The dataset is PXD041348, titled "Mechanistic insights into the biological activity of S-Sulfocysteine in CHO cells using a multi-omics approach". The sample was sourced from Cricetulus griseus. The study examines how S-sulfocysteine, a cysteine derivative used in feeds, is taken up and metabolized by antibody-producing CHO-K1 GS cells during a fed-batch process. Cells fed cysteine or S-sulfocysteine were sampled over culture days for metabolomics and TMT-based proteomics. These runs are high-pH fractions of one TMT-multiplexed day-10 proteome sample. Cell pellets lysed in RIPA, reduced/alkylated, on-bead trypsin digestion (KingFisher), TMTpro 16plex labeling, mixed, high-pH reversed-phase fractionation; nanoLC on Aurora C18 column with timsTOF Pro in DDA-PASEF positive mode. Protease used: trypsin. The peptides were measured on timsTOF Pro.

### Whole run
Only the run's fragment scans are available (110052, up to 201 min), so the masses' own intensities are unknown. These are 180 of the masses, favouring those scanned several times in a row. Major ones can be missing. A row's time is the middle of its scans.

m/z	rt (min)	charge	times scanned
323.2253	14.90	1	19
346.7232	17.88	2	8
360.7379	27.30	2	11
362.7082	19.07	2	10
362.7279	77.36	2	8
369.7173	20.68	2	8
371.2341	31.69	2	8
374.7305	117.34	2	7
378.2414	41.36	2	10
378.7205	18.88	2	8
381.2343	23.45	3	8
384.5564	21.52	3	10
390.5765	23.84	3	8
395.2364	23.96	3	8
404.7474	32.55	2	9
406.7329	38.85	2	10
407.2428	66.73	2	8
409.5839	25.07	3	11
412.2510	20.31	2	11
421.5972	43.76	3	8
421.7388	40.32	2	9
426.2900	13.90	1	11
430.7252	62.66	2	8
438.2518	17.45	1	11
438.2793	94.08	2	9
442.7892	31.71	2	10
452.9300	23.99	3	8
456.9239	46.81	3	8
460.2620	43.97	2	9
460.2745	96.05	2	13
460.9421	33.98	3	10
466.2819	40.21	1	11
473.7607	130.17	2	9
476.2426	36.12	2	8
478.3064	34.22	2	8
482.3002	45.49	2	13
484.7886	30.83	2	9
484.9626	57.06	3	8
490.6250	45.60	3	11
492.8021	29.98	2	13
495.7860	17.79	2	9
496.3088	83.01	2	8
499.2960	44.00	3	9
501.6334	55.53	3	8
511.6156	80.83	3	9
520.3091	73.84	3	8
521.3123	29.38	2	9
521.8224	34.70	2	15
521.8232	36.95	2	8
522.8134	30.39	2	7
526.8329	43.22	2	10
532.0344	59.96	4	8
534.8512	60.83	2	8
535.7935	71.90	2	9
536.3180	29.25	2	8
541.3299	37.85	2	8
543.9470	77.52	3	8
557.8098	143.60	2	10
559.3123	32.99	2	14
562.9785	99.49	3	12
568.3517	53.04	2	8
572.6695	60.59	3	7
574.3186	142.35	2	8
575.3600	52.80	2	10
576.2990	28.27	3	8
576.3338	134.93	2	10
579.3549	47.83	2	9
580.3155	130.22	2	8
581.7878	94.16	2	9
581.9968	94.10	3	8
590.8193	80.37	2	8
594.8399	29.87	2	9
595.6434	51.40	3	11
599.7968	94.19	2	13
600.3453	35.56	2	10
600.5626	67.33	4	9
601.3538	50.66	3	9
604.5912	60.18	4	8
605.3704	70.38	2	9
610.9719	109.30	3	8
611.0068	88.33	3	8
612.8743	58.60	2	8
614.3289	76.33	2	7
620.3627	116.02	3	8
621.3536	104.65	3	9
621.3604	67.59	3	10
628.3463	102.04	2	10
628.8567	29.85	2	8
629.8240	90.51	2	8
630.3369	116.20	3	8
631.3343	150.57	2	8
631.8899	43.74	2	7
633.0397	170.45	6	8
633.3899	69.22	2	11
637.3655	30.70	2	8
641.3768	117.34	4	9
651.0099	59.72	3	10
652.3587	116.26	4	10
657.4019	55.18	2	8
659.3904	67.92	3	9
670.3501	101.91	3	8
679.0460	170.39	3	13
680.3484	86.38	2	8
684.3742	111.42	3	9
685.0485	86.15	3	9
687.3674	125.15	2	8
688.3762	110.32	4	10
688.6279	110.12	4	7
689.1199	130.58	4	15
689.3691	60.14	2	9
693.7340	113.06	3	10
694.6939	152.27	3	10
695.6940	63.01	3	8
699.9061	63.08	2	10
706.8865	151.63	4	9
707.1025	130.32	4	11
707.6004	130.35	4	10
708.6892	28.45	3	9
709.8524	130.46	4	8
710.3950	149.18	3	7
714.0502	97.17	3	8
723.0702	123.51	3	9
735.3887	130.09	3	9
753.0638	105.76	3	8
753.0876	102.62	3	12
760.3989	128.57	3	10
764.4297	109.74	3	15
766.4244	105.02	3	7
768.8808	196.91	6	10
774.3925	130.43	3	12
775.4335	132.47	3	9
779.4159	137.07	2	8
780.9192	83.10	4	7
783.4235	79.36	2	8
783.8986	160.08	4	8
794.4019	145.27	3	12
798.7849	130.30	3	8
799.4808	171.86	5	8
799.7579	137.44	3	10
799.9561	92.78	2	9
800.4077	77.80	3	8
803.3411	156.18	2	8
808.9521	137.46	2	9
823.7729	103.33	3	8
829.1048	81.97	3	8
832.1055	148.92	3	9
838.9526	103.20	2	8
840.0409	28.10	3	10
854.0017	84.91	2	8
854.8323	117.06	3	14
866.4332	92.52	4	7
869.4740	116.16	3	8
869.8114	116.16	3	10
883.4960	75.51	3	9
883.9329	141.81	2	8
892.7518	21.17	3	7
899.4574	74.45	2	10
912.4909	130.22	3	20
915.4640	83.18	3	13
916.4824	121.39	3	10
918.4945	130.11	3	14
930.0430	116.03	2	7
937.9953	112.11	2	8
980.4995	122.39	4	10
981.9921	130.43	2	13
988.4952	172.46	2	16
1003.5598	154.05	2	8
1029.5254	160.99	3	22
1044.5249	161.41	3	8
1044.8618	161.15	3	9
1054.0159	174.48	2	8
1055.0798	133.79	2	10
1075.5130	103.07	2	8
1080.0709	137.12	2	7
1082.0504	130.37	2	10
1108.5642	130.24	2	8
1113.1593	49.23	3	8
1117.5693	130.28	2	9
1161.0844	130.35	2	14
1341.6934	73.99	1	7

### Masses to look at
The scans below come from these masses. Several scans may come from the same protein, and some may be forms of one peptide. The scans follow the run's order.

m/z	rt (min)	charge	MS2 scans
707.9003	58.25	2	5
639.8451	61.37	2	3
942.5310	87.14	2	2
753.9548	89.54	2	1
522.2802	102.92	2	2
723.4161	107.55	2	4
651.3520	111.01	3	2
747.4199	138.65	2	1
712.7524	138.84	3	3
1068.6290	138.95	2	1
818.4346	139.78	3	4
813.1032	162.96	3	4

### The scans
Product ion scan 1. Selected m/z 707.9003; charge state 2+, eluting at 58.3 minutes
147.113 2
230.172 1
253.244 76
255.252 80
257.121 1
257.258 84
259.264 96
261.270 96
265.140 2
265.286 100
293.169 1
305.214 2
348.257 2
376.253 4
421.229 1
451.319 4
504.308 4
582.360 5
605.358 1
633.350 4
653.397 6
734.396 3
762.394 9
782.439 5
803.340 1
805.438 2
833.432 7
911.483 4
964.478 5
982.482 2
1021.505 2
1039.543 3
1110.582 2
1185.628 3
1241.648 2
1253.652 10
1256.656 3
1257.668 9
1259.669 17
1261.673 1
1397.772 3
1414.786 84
Peak labels:
305.214 whole tag
348.257 a1
376.253 b1
451.319 y1
504.308 b2
582.360 y2
605.358 a3
633.350 b3
653.397 y3
734.396 a4
762.394 b4
782.439 y4
805.438 a5
833.432 b5
911.483 y5
964.478 b6
1039.543 y6
1414.786 precursor
Top candidate: [TMTpro]-AQEEAMK[TMTpro]
ID confidence: fairly high
Source protein: Intercellular adhesion molecule 1 (ICAM1, Q9ERF7)

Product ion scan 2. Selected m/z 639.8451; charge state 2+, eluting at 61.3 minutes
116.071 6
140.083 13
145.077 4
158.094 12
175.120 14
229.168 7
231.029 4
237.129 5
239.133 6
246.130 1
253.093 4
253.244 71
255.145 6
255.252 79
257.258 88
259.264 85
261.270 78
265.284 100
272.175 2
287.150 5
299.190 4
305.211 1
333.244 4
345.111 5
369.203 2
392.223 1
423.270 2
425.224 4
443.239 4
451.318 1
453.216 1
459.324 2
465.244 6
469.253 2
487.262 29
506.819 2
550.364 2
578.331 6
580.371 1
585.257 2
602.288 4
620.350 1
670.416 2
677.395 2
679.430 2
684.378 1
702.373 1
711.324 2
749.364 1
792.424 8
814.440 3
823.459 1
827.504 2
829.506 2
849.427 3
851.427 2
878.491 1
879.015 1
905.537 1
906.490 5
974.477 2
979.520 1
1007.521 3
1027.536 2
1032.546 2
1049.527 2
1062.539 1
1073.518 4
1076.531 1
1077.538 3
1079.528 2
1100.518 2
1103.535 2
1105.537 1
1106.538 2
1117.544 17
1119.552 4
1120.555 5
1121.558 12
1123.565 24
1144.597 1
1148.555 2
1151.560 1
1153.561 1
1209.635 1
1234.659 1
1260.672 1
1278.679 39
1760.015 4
Peak labels:
158.094 y1-NH3
175.120 y1
255.145 y2-NH3
272.175 y2
465.244 b1
469.253 y5-H2O
487.262 y5
578.331 b2
585.257 y6-NH3
602.288 y6
677.395 b3
792.424 b4
814.440 y8
979.520 a7
1007.521 b7
1278.679 precursor
Top candidate: [TMTpro]-C[Carbamidomethyl]LVDGGTPR
ID confidence: fairly high
Source protein: Intercellular adhesion molecule 1 (ICAM1, Q9ERF7)

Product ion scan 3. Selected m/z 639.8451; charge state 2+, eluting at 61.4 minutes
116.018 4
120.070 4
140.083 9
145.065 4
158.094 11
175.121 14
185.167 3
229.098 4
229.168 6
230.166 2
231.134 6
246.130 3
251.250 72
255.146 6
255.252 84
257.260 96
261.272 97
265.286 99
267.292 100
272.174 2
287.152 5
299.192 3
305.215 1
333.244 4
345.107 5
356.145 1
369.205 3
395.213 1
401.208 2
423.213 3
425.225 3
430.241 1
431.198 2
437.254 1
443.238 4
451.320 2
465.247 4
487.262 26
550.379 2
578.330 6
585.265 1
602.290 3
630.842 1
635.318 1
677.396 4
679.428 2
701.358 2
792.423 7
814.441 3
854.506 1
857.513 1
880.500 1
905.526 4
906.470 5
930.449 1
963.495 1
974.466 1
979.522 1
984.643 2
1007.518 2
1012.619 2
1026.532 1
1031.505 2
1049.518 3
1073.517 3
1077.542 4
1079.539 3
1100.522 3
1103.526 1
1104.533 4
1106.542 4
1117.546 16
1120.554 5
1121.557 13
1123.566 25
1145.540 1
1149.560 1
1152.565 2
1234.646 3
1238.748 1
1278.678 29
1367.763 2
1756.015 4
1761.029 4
The same precursor as scan 2 and at about the same time. Recurring here: that scan's b3, b4, b7, y1, y2, y5, y6 and y8.
Peak labels:
158.094 y1-NH3
175.121 y1
255.146 y2-NH3
272.174 y2
305.215 whole tag
430.241 y4
437.254 a1
465.247 b1
487.262 y5
578.330 b2
585.265 y6-NH3
602.290 y6
630.842 precursor-H2O++
677.396 b3
701.358 y7
792.423 b4
814.441 y8
906.470 b6
979.522 a7
1007.518 b7
1278.678 precursor
Top candidate: [TMTpro]-C[Carbamidomethyl]LVDGGTPR
ID confidence: fairly high
Source protein: Intercellular adhesion molecule 1 (ICAM1, Q9ERF7)

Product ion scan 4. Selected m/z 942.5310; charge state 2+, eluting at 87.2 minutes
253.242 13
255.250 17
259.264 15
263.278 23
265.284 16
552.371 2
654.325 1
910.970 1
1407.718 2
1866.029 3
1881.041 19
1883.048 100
Peak labels:
552.371 y2
Top candidate: [TMTpro]-ALEQQEESITK[TMTpro]
ID confidence: low
Source protein: PRA1 family protein (Arl6ip5, G3GS61), if the peptide is right

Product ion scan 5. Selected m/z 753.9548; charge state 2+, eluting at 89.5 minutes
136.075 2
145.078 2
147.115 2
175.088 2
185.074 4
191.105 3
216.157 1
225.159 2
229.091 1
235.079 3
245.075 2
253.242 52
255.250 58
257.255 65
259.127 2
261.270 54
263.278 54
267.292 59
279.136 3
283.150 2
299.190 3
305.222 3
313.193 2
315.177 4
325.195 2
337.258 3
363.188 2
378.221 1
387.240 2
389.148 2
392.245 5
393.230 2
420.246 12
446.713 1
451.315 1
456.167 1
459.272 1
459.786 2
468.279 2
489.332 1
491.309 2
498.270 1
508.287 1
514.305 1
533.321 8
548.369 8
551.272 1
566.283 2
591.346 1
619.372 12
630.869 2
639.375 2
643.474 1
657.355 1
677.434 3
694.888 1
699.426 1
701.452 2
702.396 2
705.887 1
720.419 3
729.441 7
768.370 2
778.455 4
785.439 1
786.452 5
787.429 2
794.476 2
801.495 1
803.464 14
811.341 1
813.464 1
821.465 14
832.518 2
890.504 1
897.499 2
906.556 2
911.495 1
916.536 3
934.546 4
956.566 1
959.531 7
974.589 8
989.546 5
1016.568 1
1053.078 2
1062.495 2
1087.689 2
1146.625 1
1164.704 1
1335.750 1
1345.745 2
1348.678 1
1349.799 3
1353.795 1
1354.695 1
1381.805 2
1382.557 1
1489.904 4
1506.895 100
Peak labels:
392.245 a1
420.246 b1
451.315 y1
533.321 b2
548.369 y2
701.452 a4
729.441 b4
778.455 y4
956.566 y6-H2O
959.531 b6
974.589 y6
1506.895 precursor
Top candidate: [TMTpro]-DLPVTEPK[TMTpro]
ID confidence: low
Source protein: Intercellular adhesion molecule 1 (ICAM1, Q9ERF7), if the peptide is right

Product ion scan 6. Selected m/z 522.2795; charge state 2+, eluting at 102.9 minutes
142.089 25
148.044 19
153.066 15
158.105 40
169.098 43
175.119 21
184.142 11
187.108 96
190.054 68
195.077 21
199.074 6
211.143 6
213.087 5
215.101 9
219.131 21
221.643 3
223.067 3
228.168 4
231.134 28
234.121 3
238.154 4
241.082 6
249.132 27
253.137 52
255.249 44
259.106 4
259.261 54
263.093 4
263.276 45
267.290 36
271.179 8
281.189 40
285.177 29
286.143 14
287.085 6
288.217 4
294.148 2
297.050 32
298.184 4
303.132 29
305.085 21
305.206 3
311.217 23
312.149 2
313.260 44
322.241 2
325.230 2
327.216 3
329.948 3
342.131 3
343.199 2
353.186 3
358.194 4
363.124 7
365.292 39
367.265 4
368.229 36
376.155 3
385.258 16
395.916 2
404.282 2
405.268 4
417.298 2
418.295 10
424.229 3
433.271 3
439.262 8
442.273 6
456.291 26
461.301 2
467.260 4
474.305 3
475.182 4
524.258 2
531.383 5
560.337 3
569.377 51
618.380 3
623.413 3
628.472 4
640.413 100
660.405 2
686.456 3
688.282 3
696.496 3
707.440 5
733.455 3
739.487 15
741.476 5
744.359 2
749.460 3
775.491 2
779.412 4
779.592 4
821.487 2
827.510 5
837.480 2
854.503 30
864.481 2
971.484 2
Peak labels:
175.119 y1
190.054 b1
241.082 b2-CH4SO
271.179 y2-NH3
305.085 b2
368.229 y3-NH3
376.155 a3
385.258 y3
439.262 y4-NH3
456.291 y4
475.182 b4
569.377 y5
640.413 y6
739.487 y7
837.480 y8-NH3
854.503 y8
Top candidate: [Acetyl]-M[Oxidation]DVALAPLR
ID confidence: high
Source protein: PRA1 family protein (Arl6ip5, G3GS61)

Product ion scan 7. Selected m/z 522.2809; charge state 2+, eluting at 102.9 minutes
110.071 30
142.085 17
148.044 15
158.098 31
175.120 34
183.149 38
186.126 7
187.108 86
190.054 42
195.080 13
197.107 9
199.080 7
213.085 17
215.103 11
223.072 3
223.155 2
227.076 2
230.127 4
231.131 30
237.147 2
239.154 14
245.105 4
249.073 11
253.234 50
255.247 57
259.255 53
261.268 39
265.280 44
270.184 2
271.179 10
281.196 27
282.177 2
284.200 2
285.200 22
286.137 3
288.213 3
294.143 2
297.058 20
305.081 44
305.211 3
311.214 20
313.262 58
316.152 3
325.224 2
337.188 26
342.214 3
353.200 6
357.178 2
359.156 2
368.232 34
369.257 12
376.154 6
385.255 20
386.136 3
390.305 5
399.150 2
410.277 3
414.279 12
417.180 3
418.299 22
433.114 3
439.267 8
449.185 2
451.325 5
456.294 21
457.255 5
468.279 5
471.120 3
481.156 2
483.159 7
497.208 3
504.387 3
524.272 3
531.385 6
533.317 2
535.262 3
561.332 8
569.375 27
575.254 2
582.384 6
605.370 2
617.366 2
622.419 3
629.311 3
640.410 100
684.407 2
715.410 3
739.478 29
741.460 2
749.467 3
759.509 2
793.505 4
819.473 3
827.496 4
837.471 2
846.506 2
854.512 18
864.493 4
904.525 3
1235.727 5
The same precursor as scan 6 and at about the same time. Recurring here: that scan's b2, y1, y3, y4, y5, y6, y7 and y8.
Peak labels:
175.120 y1
190.054 b1
271.179 y2-NH3
284.200 internal VAL
305.081 b2
368.232 y3-NH3
376.154 a3
385.255 y3
386.136 b3-H2O
439.267 y4-NH3
456.294 y4
524.272 b5-CH4SO
569.375 y5
640.410 y6
739.478 y7
837.471 y8-NH3
854.512 y8
Top candidate: [Acetyl]-M[Oxidation]DVALAPLR
ID confidence: high
Source protein: PRA1 family protein (Arl6ip5, G3GS61)

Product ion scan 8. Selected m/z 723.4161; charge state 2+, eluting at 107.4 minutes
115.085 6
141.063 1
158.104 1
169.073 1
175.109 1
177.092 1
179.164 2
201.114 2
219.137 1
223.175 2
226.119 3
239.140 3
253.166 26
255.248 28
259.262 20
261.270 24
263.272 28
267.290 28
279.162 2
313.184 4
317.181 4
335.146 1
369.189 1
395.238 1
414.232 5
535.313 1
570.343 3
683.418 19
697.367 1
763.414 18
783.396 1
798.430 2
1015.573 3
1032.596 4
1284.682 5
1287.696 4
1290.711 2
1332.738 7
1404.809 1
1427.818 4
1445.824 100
Peak labels:
317.181 y3
414.232 y4
683.418 y6
763.414 b4
1015.573 b6-NH3
1032.596 b6
1445.824 precursor
Top candidate: [TMTpro]-TELDLRPQGL
ID confidence: high
Source protein: Intercellular adhesion molecule 1 (ICAM1, Q9ERF7)

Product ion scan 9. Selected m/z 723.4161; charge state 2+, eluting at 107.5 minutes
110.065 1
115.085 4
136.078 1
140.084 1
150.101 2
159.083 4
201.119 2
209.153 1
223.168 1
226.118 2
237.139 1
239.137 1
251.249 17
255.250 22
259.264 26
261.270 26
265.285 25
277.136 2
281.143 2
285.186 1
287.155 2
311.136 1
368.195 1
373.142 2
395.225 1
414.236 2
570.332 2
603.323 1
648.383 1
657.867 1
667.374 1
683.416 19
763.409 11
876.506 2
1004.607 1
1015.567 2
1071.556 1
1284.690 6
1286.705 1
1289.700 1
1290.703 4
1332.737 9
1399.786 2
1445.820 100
Same precursor as scan 8 and at about the same time. Shared peaks include that scan's b4, y4 and y6.
Peak labels:
414.236 y4
570.332 y5
648.383 b3
657.867 b9++
683.416 y6
763.409 b4
876.506 b5
1015.567 b6-NH3
1445.820 precursor
Top candidate: [TMTpro]-TELDLRPQGL
ID confidence: fairly high
Source protein: Intercellular adhesion molecule 1 (ICAM1, Q9ERF7)

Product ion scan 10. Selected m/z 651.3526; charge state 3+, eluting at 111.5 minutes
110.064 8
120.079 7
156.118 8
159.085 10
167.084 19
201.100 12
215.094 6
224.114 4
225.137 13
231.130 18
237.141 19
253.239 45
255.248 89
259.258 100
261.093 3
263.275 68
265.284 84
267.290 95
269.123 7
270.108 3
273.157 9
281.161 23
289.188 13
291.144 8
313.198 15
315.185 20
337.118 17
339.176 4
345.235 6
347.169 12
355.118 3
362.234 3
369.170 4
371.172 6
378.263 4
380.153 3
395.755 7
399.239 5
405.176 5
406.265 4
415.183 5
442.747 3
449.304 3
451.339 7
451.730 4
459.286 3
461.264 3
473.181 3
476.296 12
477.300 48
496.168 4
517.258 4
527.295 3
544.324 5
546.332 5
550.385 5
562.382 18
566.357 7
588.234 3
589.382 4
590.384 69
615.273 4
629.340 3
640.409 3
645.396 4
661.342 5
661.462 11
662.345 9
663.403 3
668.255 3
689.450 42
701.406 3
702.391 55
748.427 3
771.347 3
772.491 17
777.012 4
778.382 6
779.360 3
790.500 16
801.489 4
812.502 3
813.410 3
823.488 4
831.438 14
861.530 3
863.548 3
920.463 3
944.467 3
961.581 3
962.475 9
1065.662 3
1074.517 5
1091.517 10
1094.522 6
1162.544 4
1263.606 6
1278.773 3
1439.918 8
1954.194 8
Peak labels:
378.263 a1
399.239 y3-NH3
406.265 b1
449.304 a2
459.286 b2-H2O
477.300 b2
527.295 y4-NH3
544.324 y4
562.382 a3
590.384 b3
661.462 a4
689.450 b4
702.391 y6
772.491 b5-H2O
790.500 b5
813.410 y7-H2O
831.438 y7
861.530 b6
944.467 y8-H2O
962.475 y8
1091.517 y9
1162.544 y10
1263.606 y11
Top candidate: [TMTpro]-TALVTAEMEGTQQLR
ID confidence: high
Source protein: Intercellular adhesion molecule 1 (ICAM1, Q9ERF7)

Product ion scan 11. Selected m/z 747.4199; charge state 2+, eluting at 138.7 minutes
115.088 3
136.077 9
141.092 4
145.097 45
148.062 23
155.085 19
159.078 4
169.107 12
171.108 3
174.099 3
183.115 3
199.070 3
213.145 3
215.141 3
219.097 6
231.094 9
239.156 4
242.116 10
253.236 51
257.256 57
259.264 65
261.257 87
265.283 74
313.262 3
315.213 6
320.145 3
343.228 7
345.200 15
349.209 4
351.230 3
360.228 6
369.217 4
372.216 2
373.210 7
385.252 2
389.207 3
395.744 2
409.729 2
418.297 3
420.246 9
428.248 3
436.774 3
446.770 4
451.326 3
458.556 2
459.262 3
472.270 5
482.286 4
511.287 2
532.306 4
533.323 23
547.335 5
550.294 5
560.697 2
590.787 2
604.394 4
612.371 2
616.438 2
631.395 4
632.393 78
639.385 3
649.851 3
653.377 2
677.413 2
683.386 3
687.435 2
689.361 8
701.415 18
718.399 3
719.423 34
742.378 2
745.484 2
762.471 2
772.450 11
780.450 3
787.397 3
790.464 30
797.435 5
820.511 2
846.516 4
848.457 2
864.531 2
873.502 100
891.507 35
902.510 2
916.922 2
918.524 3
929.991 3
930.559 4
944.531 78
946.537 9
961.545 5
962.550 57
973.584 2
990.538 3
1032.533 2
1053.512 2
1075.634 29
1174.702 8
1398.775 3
Peak labels:
148.062 y1
159.078 internal SA
219.097 y2
320.145 y3
420.246 b1
532.306 y5
533.323 b2
604.394 a3
632.393 b3
701.415 b4-H2O
719.423 b4
762.471 a5
772.450 b5-H2O
790.464 b5
873.502 b6-H2O
891.507 b6
944.531 b7-H2O
962.550 b7
1075.634 b8
1174.702 b9
Top candidate: [TMTpro]-DLVSATALVTAE
ID confidence: high
Source protein: Intercellular adhesion molecule 1 (ICAM1, Q9ERF7)

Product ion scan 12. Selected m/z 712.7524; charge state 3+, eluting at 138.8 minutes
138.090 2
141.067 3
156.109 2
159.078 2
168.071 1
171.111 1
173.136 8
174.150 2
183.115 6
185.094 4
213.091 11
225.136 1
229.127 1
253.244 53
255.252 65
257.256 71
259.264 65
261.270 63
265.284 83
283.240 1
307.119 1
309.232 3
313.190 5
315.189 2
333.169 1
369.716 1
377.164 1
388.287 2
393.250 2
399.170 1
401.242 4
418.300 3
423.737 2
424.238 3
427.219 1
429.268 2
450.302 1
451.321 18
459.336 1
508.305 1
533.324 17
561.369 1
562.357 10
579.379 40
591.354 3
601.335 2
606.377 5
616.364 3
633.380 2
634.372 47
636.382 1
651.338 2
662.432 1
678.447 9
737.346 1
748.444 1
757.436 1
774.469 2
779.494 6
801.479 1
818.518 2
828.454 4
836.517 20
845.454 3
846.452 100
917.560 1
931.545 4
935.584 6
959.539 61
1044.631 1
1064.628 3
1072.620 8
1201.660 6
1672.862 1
Peak labels:
141.067 internal GT-H2O
159.078 internal GT
418.300 b1
427.219 internal TPDL
451.321 y1
533.324 b2
561.369 y2-H2O
562.357 y2-NH3
579.379 y2
606.377 a3
616.364 b3-H2O
634.372 b3
678.447 y3
779.494 y4
836.517 y5
846.452 b5
931.545 a6
935.584 y6
959.539 b6
1044.631 a7
1064.628 y7
1072.620 b7
1201.660 b8
Top candidate: [TMTpro]-LDTPDLLEVGTVQK[TMTpro]
ID confidence: high
Source protein: Intercellular adhesion molecule 1 (ICAM1, Q9ERF7)

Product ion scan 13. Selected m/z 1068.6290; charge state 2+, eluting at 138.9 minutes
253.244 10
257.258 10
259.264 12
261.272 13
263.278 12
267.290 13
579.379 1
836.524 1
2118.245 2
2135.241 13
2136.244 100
Peak labels:
579.379 y2
836.524 y5
2136.244 precursor
Top candidate: [TMTpro]-LDTPDLLEVGTVQK[TMTpro]
ID confidence: low
Source protein: Intercellular adhesion molecule 1 (ICAM1, Q9ERF7), if the peptide is right

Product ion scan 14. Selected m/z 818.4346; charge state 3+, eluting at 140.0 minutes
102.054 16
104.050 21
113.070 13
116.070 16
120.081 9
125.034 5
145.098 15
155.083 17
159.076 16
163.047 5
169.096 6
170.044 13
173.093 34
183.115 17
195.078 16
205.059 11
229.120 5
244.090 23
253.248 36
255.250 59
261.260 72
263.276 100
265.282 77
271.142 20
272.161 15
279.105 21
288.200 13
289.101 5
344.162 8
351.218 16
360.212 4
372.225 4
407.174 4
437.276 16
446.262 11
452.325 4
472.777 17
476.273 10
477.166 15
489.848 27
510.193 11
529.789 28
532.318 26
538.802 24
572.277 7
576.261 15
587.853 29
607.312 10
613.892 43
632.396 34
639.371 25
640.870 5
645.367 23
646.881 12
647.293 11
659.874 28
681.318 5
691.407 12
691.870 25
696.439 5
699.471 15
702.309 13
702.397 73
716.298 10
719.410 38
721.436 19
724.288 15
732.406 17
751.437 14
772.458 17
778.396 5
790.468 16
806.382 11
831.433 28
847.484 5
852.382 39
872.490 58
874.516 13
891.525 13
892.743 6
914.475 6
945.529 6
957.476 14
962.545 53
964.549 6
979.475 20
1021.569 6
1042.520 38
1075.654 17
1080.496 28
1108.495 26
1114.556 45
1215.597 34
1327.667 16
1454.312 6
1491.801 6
Compared with scan 11, the neutral mass is about 959.46 Da heavier. Shared peaks include that scan's b3, b5, b6 and b7.
Peak labels:
102.054 immonium E
104.050 immonium M
288.200 y2
632.396 b3
645.367 y5
681.318 y12-NH3++
702.397 y6
772.458 b5-H2O
790.468 b5
831.433 y7
891.525 b6
914.475 y8-CH4SO
962.545 b7
1114.556 y10-CH4SO
1215.597 y11-CH4SO
Top candidate: [TMTpro]-DLVSATALVTAEM[Oxidation]EGTQQLR
ID confidence: fairly high
Source protein: Intercellular adhesion molecule 1 (ICAM1, Q9ERF7)

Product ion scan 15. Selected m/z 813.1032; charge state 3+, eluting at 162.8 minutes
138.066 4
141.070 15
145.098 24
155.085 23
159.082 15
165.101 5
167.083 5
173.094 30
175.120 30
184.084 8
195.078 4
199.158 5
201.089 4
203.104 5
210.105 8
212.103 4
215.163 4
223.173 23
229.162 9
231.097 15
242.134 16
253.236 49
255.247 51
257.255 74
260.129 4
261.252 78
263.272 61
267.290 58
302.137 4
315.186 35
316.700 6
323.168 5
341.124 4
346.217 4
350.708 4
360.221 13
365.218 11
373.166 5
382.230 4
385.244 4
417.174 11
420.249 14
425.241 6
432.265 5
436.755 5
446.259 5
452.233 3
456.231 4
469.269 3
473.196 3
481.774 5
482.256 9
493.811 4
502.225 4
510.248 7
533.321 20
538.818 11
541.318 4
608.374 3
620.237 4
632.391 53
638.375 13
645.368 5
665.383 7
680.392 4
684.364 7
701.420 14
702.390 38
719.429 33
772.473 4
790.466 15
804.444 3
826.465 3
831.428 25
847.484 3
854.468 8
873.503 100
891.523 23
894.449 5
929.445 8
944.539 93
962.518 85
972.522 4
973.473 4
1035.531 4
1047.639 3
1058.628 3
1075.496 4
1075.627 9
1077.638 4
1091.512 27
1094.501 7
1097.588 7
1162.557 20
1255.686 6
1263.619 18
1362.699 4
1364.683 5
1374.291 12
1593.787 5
Compared with scan 14, this peptide measures about 15.99 Da lighter. Recurring here: that scan's b3, b5, b6, y5, y6 and y7.
Peak labels:
175.120 y1
302.137 internal TAE
385.244 internal TALV
420.249 b1
533.321 b2
632.391 b3
645.368 y5
701.420 b4-H2O
702.390 y6
719.429 b4
790.466 b5
831.428 y7
873.503 b6-H2O
891.523 b6
894.449 y17-H2O++
944.539 b7-H2O
1047.639 a8
1075.627 b8
1091.512 y9
1162.557 y10
1263.619 y11
Top candidate: [TMTpro]-DLVSATALVTAEMEGTQQLR
ID confidence: high
Source protein: Intercellular adhesion molecule 1 (ICAM1, Q9ERF7)

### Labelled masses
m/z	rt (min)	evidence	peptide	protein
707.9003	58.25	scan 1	[TMTpro]-AQEEAMK[TMTpro]	ICAM1
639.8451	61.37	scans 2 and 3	[TMTpro]-C[Carbamidomethyl]LVDGGTPR	ICAM1
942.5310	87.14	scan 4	[TMTpro]-ALEQQEESITK[TMTpro] (uncertain)	Arl6ip5, if the peptide is right
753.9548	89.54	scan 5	[TMTpro]-DLPVTEPK[TMTpro] (only a guess)	ICAM1, if the peptide is right
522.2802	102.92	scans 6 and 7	[Acetyl]-M[Oxidation]DVALAPLR	Arl6ip5
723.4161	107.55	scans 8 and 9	[TMTpro]-TELDLRPQGL	ICAM1
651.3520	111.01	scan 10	[TMTpro]-TALVTAEMEGTQQLR	ICAM1
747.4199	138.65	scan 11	[TMTpro]-DLVSATALVTAE	ICAM1
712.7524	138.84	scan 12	[TMTpro]-LDTPDLLEVGTVQK[TMTpro]	ICAM1
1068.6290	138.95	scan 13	[TMTpro]-LDTPDLLEVGTVQK[TMTpro] (uncertain)	ICAM1, if the peptide is right
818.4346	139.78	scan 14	[TMTpro]-DLVSATALVTAEM[Oxidation]EGTQQLR	ICAM1
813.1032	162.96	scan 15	[TMTpro]-DLVSATALVTAEMEGTQQLR	ICAM1

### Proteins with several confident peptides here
- Scans 1, 2, 3, 8, 9, 10, 11, 12, 14 and 15: 7 peptides of Intercellular adhesion molecule 1 (ICAM1, Q9ERF7). These scans cover residues 134-142, 190-199, 223-236, 270-289 and 515-521 of its 527 residues. Scans 5 and 13 may belong here too.